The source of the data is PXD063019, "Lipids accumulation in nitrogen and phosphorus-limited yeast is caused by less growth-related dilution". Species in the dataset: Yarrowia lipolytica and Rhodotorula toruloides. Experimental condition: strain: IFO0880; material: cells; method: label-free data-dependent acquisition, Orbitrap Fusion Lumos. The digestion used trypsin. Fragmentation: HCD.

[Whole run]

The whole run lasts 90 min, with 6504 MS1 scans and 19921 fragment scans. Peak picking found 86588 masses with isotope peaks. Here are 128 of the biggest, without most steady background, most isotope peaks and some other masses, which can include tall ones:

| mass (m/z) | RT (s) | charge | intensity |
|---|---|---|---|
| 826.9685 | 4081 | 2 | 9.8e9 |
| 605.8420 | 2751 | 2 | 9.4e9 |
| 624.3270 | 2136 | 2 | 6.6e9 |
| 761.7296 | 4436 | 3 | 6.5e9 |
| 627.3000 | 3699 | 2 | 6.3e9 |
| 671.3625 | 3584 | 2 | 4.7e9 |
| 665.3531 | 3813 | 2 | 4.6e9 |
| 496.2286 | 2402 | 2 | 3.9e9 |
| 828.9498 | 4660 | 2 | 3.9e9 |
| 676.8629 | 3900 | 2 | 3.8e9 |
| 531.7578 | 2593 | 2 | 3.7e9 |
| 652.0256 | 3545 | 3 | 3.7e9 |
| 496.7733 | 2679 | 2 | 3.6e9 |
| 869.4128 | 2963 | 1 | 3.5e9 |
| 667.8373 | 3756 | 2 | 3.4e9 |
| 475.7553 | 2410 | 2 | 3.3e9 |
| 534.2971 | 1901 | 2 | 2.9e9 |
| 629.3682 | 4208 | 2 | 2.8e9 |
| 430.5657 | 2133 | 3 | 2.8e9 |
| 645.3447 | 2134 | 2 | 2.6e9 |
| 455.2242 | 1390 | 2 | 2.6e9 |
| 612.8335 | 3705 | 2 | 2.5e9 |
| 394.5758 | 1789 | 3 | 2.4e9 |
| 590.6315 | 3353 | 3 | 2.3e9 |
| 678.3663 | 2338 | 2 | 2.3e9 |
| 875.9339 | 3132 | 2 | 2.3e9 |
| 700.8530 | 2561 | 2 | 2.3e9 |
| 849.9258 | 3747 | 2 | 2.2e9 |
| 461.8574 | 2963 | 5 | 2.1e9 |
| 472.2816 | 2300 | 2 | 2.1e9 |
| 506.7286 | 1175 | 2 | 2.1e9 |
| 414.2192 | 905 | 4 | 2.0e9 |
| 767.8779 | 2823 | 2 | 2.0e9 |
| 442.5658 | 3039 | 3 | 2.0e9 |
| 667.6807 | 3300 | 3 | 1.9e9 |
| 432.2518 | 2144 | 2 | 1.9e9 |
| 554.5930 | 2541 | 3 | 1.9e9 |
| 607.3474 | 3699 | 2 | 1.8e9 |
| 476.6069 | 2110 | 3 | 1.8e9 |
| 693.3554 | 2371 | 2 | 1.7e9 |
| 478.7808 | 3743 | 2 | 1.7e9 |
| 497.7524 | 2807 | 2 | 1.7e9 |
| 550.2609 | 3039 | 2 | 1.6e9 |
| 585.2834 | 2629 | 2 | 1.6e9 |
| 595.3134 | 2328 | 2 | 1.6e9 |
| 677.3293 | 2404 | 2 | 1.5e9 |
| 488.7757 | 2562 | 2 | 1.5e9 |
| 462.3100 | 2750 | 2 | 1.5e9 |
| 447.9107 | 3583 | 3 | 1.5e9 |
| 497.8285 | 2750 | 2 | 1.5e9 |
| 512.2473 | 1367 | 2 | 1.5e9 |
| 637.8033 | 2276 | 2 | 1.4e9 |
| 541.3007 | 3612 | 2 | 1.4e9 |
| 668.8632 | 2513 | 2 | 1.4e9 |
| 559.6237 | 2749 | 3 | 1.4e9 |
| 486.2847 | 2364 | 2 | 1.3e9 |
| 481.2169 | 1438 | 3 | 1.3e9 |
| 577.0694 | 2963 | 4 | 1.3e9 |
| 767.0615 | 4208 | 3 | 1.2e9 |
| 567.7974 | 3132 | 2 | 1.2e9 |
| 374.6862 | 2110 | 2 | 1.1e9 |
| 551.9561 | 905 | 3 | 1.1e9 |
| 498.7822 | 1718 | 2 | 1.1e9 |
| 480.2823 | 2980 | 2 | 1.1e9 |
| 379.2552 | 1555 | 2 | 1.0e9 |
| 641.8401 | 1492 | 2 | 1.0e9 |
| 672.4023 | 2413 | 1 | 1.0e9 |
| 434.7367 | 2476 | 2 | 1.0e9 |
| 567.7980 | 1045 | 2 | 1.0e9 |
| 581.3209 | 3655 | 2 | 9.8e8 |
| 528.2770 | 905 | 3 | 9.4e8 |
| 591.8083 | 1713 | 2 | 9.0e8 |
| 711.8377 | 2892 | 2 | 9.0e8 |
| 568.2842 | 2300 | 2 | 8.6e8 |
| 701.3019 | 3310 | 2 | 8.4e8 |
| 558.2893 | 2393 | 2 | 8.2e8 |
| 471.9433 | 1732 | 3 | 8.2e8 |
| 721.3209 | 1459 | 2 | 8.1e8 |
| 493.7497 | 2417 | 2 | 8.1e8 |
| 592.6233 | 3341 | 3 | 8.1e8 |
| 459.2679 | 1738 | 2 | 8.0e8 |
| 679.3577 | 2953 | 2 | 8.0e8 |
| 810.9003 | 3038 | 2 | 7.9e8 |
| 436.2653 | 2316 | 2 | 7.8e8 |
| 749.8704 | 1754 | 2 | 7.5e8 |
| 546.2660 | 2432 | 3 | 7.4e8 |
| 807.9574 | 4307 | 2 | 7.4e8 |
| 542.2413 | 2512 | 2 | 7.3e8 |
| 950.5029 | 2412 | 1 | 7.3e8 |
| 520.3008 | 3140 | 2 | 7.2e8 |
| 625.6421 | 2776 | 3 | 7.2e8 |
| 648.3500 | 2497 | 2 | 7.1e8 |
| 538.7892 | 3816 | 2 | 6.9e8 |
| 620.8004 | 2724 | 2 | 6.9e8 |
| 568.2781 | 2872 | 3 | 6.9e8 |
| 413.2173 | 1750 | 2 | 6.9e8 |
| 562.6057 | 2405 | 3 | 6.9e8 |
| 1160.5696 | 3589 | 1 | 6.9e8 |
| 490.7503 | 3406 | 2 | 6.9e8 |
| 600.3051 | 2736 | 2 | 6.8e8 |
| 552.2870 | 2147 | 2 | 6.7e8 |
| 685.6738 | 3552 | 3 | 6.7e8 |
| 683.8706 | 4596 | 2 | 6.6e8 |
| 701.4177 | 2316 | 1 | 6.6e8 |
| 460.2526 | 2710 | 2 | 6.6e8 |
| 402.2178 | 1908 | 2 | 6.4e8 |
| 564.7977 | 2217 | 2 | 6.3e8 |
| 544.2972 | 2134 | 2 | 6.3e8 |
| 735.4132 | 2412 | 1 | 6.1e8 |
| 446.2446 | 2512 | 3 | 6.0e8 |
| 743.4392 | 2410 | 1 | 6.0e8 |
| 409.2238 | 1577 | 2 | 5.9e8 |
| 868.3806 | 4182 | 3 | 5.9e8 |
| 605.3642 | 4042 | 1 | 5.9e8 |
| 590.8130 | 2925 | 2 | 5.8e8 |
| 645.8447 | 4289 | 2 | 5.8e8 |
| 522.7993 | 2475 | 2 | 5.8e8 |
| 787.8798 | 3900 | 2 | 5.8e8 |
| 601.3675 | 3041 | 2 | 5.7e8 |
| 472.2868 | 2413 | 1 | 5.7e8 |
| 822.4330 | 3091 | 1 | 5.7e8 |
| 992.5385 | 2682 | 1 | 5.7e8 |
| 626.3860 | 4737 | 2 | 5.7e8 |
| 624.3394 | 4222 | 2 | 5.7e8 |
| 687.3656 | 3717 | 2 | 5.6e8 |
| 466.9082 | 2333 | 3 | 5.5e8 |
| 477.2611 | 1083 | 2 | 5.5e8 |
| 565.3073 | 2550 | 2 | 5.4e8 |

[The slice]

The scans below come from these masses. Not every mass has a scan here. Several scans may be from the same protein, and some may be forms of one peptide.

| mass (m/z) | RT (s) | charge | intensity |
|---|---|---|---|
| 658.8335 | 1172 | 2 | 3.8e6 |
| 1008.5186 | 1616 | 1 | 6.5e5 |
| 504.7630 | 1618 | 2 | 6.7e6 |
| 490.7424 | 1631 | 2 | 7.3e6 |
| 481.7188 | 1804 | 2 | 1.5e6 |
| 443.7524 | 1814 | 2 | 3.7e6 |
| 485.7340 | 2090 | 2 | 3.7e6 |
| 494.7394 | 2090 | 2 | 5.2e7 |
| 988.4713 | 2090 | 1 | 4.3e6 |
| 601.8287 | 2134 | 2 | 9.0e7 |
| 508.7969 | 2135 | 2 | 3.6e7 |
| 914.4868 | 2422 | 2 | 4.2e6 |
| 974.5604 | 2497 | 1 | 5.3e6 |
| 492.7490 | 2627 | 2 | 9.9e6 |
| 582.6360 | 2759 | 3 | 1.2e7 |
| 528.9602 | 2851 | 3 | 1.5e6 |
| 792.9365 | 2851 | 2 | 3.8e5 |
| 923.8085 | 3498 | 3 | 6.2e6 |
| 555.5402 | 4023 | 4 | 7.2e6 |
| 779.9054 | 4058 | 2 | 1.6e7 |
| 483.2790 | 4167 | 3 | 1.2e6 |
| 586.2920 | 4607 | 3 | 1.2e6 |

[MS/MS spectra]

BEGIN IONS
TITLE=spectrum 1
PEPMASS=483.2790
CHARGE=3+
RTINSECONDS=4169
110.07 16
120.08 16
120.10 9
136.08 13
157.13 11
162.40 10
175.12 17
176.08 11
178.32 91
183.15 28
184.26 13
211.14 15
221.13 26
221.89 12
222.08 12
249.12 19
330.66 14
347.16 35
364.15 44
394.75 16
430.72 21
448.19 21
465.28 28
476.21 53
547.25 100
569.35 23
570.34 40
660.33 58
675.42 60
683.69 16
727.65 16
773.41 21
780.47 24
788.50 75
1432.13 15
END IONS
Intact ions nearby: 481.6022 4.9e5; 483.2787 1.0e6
Plausible peptides:
#1 IHLTPLLLAEGDR | confident, 99%
Assigned peaks:
110.07,imm(H)
175.12,y1
183.15,internal PL-CO
211.14,internal PL
330.66,y6(2+)
347.16,y3
394.75,b7(2+)
465.28,b4
476.21,y4
547.25,y5
660.33,y6
675.42,b6
773.41,y7
788.50,b7

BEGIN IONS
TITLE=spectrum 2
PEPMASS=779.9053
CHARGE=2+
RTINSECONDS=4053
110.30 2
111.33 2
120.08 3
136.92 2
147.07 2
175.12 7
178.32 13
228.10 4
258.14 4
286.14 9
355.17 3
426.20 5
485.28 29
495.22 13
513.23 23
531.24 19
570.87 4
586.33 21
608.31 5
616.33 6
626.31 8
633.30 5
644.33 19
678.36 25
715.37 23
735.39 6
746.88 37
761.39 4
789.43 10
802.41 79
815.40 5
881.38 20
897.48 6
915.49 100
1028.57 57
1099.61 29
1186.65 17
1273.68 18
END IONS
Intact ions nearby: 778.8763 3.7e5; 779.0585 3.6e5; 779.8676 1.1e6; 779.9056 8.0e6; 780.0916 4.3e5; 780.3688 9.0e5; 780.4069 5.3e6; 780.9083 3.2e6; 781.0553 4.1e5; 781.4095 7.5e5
Plausible peptides:
#1 DGLSSAILSETPNVR | confident, 99%
Assigned peaks:
175.12,y1
258.14,a3
286.14,b3
485.28,y4
513.23,b6-H2O
531.24,b6
586.33,y5
616.33,a7
626.31,b7-H2O
644.33,b7
715.37,y6
802.41,y7
897.48,y8-H2O
915.49,y8
1028.57,y9
1099.61,y10
1186.65,y11
1273.68,y12

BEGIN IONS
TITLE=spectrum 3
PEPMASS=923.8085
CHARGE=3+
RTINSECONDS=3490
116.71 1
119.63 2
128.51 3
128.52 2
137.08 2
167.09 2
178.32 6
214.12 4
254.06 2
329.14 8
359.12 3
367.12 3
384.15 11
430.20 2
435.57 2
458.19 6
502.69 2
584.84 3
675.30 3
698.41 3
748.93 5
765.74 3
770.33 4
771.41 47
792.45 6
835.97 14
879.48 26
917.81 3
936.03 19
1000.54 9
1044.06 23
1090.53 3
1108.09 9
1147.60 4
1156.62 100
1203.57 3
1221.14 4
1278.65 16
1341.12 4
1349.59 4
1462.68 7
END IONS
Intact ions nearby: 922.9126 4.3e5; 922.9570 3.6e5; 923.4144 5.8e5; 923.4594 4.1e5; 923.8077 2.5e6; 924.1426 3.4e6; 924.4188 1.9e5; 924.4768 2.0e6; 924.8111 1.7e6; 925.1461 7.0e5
Plausible peptides:
#1 VNDEPQSELSSSTARPPAPPGPVALPR | confident, 99%
Assigned peaks:
214.12,b2
329.14,b3
359.12,internal NDE
430.20,a4
458.19,b4
584.84,y12(2+)
698.41,y14(2+)
748.93,y15(2+)
770.33,b7
792.45,y16(2+)
835.97,y17(2+)
879.48,y18(2+)
917.81,precursor-H2O(3+)
936.03,y19(2+)
1000.54,y20(2+)
1044.06,y21(2+)
1108.09,y22(2+)
1147.60,y23-H2O(2+)
1156.62,y23(2+)
1221.14,y24(2+)
1278.65,y25(2+)

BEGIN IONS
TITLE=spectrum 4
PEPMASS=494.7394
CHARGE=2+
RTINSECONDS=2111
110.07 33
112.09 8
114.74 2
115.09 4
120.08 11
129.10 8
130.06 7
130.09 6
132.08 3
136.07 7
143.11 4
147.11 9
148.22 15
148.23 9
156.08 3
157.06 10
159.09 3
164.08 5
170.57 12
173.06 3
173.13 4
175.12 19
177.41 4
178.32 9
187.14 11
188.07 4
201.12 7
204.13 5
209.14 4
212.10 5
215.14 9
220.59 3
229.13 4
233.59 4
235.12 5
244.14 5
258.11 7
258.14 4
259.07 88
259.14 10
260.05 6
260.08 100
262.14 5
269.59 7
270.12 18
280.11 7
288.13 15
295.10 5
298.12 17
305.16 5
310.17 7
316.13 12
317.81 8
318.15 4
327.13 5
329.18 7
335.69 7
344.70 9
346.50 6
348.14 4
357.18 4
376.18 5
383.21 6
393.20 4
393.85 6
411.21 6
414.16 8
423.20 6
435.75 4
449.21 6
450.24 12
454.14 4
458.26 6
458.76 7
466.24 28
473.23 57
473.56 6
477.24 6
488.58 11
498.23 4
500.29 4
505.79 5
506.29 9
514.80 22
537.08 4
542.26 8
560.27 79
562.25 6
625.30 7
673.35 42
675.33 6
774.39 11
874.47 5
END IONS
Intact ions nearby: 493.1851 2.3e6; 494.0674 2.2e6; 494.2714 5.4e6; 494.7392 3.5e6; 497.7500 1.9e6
Plausible peptides:
#1 EWISPNDK | confident, 99%
Assigned peaks:
129.10,y1-H2O
130.09,y1-NH3
147.11,y1
159.09,imm(W)
262.14,y2
288.13,a2
298.12,b2-H2O
316.13,b2
327.13,internal PND
376.18,y3
411.21,b3-H2O
473.23,y4
498.23,b4-H2O
542.26,y5-H2O
560.27,y5
673.35,y6

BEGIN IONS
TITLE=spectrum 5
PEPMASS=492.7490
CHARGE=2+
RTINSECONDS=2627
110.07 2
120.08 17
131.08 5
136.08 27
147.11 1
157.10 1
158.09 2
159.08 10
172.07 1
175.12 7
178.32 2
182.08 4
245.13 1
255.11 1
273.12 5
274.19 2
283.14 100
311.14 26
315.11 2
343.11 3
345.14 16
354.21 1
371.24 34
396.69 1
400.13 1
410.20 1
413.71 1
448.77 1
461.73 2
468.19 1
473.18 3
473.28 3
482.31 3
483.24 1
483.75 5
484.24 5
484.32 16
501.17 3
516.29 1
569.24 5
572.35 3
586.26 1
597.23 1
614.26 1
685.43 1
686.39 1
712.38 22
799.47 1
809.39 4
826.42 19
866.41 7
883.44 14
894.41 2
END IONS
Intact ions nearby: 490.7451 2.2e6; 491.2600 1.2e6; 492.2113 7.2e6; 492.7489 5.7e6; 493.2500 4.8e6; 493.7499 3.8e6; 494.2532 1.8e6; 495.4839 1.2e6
Plausible peptides:
#1 TGNC[Nethylmaleimide]LPVR | confident, 99%
Assigned peaks:
131.08,a2
158.09,y1-NH3
159.08,b2
172.07,internal GN
175.12,y1
245.13,a3
255.11,b3-H2O
273.12,b3
274.19,y2
315.11,internal NC[Nethylmaleimide]-CO
343.11,internal NC[Nethylmaleimide]
354.21,y3-NH3
371.24,y3
400.13,internal GNC[Nethylmaleimide]
413.71,y6(2+)
473.18,a4
483.75,precursor-H2O(2+)
484.24,precursor-NH3(2+)
484.32,y4
501.17,b4
586.26,a5
597.23,b5-NH3
614.26,b5
712.38,y5
809.39,y6-NH3
826.42,y6
866.41,y7-NH3
883.44,y7

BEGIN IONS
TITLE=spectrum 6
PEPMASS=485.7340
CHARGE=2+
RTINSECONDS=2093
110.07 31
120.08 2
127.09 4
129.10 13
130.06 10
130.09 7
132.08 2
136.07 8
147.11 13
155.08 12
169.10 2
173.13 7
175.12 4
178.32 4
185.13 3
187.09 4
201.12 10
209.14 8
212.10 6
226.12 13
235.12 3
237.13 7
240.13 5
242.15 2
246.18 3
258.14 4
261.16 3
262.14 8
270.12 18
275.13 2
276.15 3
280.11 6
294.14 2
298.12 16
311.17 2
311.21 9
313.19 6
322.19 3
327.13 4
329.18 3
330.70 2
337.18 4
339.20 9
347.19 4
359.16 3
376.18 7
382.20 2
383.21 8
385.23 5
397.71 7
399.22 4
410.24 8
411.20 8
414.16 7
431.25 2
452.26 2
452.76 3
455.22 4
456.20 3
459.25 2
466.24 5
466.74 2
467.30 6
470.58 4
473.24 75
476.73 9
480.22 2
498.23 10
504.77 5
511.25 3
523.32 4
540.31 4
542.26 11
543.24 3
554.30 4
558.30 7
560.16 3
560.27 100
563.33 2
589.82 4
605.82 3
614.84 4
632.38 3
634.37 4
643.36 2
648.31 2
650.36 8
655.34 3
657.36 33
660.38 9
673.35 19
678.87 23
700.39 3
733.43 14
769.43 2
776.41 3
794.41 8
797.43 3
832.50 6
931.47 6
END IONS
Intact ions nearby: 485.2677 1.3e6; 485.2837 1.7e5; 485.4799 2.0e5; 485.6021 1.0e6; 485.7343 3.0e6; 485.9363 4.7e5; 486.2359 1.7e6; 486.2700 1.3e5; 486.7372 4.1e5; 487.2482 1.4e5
Relative to scan 4, this peptide measures about 18.01 Da lighter. The peaks in common include scan 4's y1, y2, y3, y4, y5 and y6. Shifted by that mass: scan 4's b2 to 298.12.
Plausible peptides:
#1 [Glu->pyro-Glu]-EWISPNDK | likely, 75%
Assigned peaks:
129.10,y1-H2O
130.09,y1-NH3
147.11,y1
173.13,internal IS-CO
201.12,internal IS
212.10,internal PN
262.14,y2
270.12,a2
280.11,b2-H2O
298.12,b2
327.13,internal PND
337.18,y6(2+)
359.16,y3-NH3
376.18,y3
383.21,a3
411.20,b3
414.16,internal SPND
455.22,y4-H2O
456.20,y4-NH3
473.24,y4
476.73,precursor-H2O(2+)
480.22,b4-H2O
498.23,b4
542.26,y5-H2O
543.24,y5-NH3
560.27,y5
655.34,y6-H2O
673.35,y6

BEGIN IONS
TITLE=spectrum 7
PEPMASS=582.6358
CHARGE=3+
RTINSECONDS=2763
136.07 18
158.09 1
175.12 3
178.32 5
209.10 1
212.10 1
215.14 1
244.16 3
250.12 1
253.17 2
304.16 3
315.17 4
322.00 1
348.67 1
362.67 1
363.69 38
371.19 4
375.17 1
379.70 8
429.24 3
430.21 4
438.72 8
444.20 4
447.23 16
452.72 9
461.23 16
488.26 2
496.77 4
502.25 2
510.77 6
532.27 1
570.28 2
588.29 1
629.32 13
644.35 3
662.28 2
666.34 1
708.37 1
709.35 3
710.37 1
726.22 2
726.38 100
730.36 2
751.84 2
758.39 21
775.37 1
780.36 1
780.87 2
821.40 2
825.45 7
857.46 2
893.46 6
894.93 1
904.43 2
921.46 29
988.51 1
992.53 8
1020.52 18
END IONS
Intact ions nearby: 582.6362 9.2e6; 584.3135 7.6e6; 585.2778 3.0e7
Plausible peptides:
#1 LRYPNNYVPPVEER | confident, 99%
Assigned peaks:
136.07,imm(Y)
158.09,y1-NH3
175.12,y1
212.10,internal PN
253.17,b2-NH3
304.16,y2
315.17,y5(2+)
363.69,y6(2+)
371.19,b6-NH3(2+)
379.70,b6(2+)
452.72,b7-NH3(2+)
461.23,b7(2+)
502.25,b8-NH3(2+)
510.77,b8(2+)
532.27,y4
629.32,y5
644.35,b5
708.37,y6-H2O
709.35,y6-NH3
726.38,y6
758.39,b6
825.45,y7
893.46,a7
904.43,b7-NH3
921.46,b7
988.51,y8
992.53,a8
1020.52,b8

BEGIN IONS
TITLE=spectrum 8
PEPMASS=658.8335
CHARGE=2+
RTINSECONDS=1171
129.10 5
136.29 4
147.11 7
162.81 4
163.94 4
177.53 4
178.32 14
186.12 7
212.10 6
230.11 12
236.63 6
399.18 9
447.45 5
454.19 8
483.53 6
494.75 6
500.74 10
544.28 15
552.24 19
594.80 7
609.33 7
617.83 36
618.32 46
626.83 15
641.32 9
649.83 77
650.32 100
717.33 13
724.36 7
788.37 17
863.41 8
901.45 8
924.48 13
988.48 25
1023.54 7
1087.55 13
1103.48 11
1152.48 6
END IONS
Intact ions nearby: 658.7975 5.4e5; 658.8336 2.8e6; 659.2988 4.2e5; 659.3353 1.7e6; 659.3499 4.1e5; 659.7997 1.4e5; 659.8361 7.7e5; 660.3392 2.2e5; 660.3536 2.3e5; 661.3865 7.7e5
Plausible peptides: no peptide assigned

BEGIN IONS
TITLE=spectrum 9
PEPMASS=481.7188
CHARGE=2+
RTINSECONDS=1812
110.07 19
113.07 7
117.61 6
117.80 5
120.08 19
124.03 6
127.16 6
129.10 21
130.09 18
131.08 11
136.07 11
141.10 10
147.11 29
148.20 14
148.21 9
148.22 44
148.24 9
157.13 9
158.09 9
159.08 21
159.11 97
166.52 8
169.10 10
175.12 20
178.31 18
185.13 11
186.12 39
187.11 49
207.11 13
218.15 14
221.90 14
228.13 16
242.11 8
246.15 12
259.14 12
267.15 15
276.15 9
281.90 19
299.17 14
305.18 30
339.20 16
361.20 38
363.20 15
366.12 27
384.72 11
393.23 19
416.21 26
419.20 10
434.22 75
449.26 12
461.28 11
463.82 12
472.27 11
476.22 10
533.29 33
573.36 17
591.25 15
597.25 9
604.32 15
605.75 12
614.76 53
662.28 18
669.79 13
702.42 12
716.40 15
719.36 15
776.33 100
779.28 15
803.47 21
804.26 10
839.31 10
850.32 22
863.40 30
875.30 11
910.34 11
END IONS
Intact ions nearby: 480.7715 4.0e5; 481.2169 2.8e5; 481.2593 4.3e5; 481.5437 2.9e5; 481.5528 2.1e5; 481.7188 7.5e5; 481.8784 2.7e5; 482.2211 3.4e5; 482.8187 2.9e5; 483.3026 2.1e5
Plausible peptides:
#1 SVNADDWR | probable, 95%
Assigned peaks:
158.09,y1-NH3
159.11,a2
169.10,b2-H2O
175.12,y1
187.11,b2
361.20,y2
476.22,y3
591.25,y4
662.28,y5
776.33,y6

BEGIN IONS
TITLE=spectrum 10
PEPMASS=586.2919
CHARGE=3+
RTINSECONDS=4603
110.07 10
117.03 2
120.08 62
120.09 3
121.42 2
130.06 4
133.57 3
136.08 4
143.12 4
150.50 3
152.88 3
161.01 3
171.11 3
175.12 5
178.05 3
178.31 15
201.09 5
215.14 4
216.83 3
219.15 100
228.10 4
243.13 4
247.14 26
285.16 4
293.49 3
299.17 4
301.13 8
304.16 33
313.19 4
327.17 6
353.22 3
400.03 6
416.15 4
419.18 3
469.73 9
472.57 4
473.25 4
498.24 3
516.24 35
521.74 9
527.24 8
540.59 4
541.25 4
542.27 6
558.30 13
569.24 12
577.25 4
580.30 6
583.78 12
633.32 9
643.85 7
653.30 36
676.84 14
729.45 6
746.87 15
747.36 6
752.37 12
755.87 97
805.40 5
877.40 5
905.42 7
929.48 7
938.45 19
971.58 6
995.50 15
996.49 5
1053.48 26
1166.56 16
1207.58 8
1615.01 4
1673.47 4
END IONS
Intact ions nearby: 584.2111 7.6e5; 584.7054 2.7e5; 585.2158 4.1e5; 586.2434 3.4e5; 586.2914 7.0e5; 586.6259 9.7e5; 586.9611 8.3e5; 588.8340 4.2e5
Plausible peptides:
#1 FVGTSVLDWVHPDER | confident, 99%
Assigned peaks:
110.07,imm(H)
120.08,imm(F)
175.12,y1
219.15,a2
247.14,b2
304.16,b3
419.18,y3
469.73,y7(2+)
516.24,y4
527.24,y8(2+)
583.78,y9(2+)
633.32,y10(2+)
653.30,y5
676.84,y11(2+)
746.87,y13-H2O(2+)
747.36,y13-NH3(2+)
752.37,y6
755.87,y13(2+)
805.40,y14(2+)
938.45,y7
1053.48,y8
1166.56,y9

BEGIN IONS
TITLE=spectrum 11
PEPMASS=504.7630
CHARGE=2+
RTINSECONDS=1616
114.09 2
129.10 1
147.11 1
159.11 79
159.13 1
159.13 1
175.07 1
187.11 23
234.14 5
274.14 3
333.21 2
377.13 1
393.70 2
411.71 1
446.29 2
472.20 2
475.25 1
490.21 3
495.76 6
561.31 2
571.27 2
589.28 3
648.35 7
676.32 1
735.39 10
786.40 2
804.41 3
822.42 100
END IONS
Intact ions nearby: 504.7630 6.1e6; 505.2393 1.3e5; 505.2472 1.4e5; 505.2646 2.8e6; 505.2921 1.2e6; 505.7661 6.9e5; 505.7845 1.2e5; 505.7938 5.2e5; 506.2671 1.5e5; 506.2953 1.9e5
Plausible peptides:
#1 SVSSSDLVSK | confident, 99%
Assigned peaks:
129.10,y1-H2O
147.11,y1
159.11,a2
175.07,internal SS
187.11,b2
234.14,y2
274.14,b3
333.21,y3
377.13,internal SSSD
411.71,y8(2+)
446.29,y4
495.76,precursor-H2O(2+)
648.35,y6
676.32,b7
735.39,y7
804.41,y8-H2O
822.42,y8

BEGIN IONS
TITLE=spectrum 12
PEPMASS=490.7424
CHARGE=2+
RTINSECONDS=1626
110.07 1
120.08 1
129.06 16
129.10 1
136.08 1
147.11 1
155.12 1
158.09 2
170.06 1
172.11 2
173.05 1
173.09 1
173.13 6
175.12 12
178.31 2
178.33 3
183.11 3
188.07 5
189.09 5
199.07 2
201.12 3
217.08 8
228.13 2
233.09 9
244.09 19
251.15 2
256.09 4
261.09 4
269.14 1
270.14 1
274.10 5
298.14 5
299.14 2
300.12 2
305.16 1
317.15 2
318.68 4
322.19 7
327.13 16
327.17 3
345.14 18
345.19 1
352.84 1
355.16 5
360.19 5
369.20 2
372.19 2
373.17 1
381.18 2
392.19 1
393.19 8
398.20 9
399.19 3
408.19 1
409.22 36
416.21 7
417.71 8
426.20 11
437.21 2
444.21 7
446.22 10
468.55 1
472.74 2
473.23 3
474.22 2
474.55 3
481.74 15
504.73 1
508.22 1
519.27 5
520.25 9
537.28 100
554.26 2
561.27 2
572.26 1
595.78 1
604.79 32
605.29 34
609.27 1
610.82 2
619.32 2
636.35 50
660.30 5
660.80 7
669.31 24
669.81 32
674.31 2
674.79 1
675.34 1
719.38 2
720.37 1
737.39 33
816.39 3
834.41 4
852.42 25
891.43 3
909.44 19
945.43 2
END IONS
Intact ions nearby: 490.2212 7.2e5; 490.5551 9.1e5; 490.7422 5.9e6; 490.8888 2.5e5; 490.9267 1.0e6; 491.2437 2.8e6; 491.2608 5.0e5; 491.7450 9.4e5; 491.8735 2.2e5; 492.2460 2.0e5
Plausible peptides:
#1 AGDTVQSFR | confident, 99%
Assigned peaks:
120.08,imm(F)
129.06,b2
158.09,y1-NH3
173.05,internal GD
173.13,internal TV-CO
175.12,y1
183.11,internal TV-H2O
189.09,internal DT-CO
199.07,internal DT-H2O
201.12,internal TV
217.08,internal DT
228.13,internal VQ
244.09,b3
256.09,internal GDT-H2O
269.14,y4(2+)
274.10,internal GDT
305.16,y2-NH3
317.15,a4
318.68,y5(2+)
322.19,y2
327.13,b4-H2O
345.14,b4
360.19,y6-H2O(2+)
369.20,y6(2+)
373.17,internal GDTV
392.19,y3-NH3
409.22,y3
416.21,a5
417.71,y7-H2O(2+)
426.20,b5-H2O
444.21,b5
446.22,y8-H2O(2+)
481.74,precursor-H2O(2+)
519.27,y4-H2O
520.25,y4-NH3
537.28,y4
554.26,b6-H2O
572.26,b6
619.32,y5-NH3
636.35,y5
719.38,y6-H2O
720.37,y6-NH3
737.39,y6
834.41,y7-H2O
852.42,y7
891.43,y8-H2O
909.44,y8

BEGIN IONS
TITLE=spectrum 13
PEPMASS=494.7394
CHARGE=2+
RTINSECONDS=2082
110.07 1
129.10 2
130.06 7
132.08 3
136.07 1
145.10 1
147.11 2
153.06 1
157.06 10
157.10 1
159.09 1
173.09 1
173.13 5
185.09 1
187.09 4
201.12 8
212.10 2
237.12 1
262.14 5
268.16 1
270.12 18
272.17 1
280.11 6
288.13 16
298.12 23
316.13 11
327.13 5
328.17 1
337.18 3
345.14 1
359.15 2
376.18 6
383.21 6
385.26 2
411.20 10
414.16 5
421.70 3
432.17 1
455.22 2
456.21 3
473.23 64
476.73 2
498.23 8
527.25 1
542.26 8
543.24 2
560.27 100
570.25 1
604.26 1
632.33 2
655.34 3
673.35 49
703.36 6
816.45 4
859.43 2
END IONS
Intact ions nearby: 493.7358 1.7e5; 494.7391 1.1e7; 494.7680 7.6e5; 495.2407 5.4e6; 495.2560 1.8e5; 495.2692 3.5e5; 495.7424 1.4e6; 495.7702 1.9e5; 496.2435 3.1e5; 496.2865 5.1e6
Same precursor as scan 4 and at about the same time. Shared peaks include scan 4's b2, y1, y2, y3, y4, y5 and y6.
Plausible peptides:
#1 EWISPNDK | confident, 99%
Assigned peaks:
129.10,y1-H2O
147.11,y1
157.10,internal SP-CO
159.09,imm(W)
173.13,internal IS-CO
185.09,internal SP
201.12,internal IS
212.10,internal PN
237.12,y4(2+)
262.14,y2
288.13,a2
298.12,b2-H2O
316.13,b2
327.13,internal PND
328.17,y6-H2O(2+)
337.18,y6(2+)
359.15,y3-NH3
376.18,y3
411.20,b3-H2O
414.16,internal SPND
421.70,y7-NH3(2+)
455.22,y4-H2O
456.21,y4-NH3
473.23,y4
498.23,b4-H2O
542.26,y5-H2O
543.24,y5-NH3
560.27,y5
655.34,y6-H2O
673.35,y6
859.43,y7

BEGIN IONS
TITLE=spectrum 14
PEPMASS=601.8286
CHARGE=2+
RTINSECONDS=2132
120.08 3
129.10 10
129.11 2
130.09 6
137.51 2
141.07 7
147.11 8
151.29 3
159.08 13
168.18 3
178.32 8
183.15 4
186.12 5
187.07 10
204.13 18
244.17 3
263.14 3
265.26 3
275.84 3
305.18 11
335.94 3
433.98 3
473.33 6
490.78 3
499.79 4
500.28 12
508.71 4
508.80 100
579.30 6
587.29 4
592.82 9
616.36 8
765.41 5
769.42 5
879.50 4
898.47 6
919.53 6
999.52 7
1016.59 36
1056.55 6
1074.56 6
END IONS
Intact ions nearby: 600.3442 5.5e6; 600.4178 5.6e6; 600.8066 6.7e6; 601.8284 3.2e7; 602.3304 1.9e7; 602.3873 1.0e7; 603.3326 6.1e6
Plausible peptides:
#1 GEPFRPLTTGK | confident, 99%
Assigned peaks:
120.08,imm(F)
129.10,y1-H2O
130.09,y1-NH3
147.11,y1
159.08,a2
186.12,y2-H2O
187.07,b2
204.13,y2
305.18,y3
499.79,y9-H2O(2+)
500.28,y9-NH3(2+)
508.80,y9(2+)
587.29,b5
592.82,precursor-H2O(2+)
616.36,y6
898.47,b8
919.53,y8
999.52,b9
1016.59,y9
1056.55,b10

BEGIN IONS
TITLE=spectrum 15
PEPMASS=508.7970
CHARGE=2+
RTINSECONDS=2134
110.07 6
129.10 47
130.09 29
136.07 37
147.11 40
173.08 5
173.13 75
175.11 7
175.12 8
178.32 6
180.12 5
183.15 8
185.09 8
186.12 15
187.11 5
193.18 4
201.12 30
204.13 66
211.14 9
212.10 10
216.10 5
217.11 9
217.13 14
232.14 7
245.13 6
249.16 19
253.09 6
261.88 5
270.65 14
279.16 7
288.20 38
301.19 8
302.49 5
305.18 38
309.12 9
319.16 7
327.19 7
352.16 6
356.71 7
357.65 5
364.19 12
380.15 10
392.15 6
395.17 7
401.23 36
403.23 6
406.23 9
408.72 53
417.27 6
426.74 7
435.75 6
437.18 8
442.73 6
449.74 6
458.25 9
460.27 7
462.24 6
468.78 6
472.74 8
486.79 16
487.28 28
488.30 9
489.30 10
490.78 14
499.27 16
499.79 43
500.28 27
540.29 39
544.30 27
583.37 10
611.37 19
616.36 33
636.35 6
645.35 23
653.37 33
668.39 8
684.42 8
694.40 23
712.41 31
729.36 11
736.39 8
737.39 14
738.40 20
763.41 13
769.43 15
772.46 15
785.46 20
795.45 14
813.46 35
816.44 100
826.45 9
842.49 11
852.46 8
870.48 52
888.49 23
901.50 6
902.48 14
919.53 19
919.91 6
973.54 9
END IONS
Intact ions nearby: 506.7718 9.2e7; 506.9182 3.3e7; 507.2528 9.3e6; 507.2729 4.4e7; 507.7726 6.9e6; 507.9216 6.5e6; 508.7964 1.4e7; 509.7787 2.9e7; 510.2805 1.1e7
Relative to scan 14, this peptide measures about 186.06 Da lighter. The two peak together, so the shorter may have broken off the longer in the ion source. The peaks in common include that scan's y1, y2, y3, y6 and y8. Shifted by that mass: scan 14's b5 to 401.23 (b3 here), b8 to 712.41 (b6 here), b9 to 813.46 (b7 here), b10 to 870.48 (b8 here).
Plausible peptides:
#1 PFRPLTTGK | confident, 99%
Assigned peaks:
129.10,y1-H2O
130.09,y1-NH3
147.11,y1
186.12,y2-H2O
187.11,y2-NH3
204.13,y2
217.13,a2
245.13,b2
305.18,y3
356.71,b6(2+)
401.23,b3
406.23,y4
426.74,b8-H2O(2+)
435.75,b8(2+)
460.27,y8(2+)
499.79,precursor-H2O(2+)
500.28,precursor-NH3(2+)
583.37,a5
611.37,b5
616.36,y6
694.40,b6-H2O
712.41,b6
772.46,y7
785.46,a7
795.45,b7-H2O
813.46,b7
842.49,a8
852.46,b8-H2O
870.48,b8
919.53,y8

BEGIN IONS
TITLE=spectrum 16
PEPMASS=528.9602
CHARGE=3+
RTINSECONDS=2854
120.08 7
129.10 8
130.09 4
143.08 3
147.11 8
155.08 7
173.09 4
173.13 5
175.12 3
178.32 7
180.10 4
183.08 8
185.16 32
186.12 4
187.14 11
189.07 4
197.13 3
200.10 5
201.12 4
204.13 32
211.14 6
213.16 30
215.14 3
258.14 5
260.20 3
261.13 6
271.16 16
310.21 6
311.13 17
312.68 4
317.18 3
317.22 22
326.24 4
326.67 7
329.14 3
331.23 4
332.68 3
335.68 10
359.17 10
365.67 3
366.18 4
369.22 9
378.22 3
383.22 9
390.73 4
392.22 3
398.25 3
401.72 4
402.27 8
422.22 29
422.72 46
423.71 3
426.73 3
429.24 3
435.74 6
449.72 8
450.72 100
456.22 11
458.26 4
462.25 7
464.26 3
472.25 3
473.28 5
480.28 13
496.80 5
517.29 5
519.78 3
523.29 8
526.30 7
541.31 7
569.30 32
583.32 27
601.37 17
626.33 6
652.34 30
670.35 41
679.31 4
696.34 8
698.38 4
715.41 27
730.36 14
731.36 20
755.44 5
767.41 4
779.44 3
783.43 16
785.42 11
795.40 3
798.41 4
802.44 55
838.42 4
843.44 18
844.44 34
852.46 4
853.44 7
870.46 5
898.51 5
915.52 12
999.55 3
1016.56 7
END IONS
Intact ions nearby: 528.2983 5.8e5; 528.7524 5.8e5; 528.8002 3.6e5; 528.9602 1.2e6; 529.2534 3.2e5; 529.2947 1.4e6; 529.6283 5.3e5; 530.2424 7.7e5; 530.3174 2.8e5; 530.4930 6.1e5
Plausible peptides:
#1 SRDPITISNAQAALK | confident, 99%
Assigned peaks:
129.10,y1-H2O
130.09,y1-NH3
147.11,y1
260.20,y2
326.67,b6-H2O(2+)
331.23,y3
335.68,b6(2+)
359.17,b3
383.22,b7-H2O(2+)
392.22,b7(2+)
401.72,y8(2+)
402.27,y4
426.73,b8-H2O(2+)
435.74,b8(2+)
456.22,b4
458.26,y9(2+)
523.29,precursor-NH3(3+)
541.31,a5
569.30,b5
601.37,y6
652.34,b6-H2O
670.35,b6
698.38,y7-NH3
715.41,y7
755.44,a7
783.43,b7
785.42,y8-NH3
802.44,y8
852.46,b8-H2O
853.44,b8-NH3
870.46,b8
898.51,y9-NH3
915.52,y9
999.55,y10-NH3
1016.56,y10

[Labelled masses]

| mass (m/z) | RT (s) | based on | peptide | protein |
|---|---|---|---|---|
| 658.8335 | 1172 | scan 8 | unassigned | - |
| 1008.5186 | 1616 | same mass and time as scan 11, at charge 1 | SVSSSDLVSK | vesicle-fusing ATPase (A0A511KFC3) |
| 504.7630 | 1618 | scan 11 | SVSSSDLVSK | vesicle-fusing ATPase (A0A511KFC3) |
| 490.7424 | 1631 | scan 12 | AGDTVQSFR | Large ribosomal subunit protein uL2m (A0A0K3CFA8) |
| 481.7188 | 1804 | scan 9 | SVNADDWR | vesicle-fusing ATPase (A0A511KFC3) |
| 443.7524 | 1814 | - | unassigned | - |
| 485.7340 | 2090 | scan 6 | [Glu->pyro-Glu]-EWISPNDK (uncertain) | Ubiquitin-like domain-containing protein (A0A0K3CS56), if the peptide is right |
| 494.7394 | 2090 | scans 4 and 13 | EWISPNDK | Ubiquitin-like domain-containing protein (A0A0K3CS56) |
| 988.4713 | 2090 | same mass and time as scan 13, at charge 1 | EWISPNDK | Ubiquitin-like domain-containing protein (A0A0K3CS56) |
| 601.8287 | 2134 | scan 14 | GEPFRPLTTGK | Large ribosomal subunit protein uL2m (A0A0K3CFA8) |
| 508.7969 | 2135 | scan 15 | PFRPLTTGK | Large ribosomal subunit protein uL2m (A0A0K3CFA8) |
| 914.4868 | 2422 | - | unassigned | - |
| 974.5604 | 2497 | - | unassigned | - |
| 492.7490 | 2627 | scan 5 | TGNC[Nethylmaleimide]LPVR | Large ribosomal subunit protein uL2m (A0A0K3CFA8) |
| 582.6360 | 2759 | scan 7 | LRYPNNYVPPVEER | Ubiquitin-like domain-containing protein (A0A0K3CS56) |
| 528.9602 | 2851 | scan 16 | SRDPITISNAQAALK | vesicle-fusing ATPase (A0A511KFC3) |
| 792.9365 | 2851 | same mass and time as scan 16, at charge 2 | SRDPITISNAQAALK | vesicle-fusing ATPase (A0A511KFC3) |
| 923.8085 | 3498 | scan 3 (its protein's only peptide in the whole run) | VNDEPQSELSSSTARPPAPPGPVALPR | RING-type E3 ubiquitin transferase (A0A0K3CSD8) (rests on one peptide) |
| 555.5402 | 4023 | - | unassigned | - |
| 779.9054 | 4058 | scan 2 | DGLSSAILSETPNVR | vesicle-fusing ATPase (A0A511KFC3) |
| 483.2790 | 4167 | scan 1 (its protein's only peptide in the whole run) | IHLTPLLLAEGDR | NADH dehydrogenase [ubiquinone] 1 alpha subcomplex subunit 13 (A0A0K3CIT1) (rests on one peptide) |
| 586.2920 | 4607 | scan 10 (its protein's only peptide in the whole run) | FVGTSVLDWVHPDER | GATA-type domain-containing protein (A0A2T0AD33) (rests on one peptide) |

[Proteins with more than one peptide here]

- Scans 2, 9, 11 and 16: 4 peptides of vesicle-fusing ATPase (Rt10032_c07g3090, A0A511KFC3). These scans cover residues 117-131, 196-205, 1024-1038 and 1394-1401 of its 2516 residues.
- Scans 4, 7 and 13: 2 peptides of Ubiquitin-like domain-containing protein (FGENESH: predicted gene_18.84, A0A0K3CS56). These scans cover residues 29-42 and 251-258 of its 273 residues. Scan 6 may belong here too.
- Scans 5, 12, 14 and 15: 4 peptides of Large ribosomal subunit protein uL2m (FGENESH: predicted gene_8.105, A0A0K3CFA8). These scans cover residues 84-94, 169-177 and 244-251 of its 407 residues.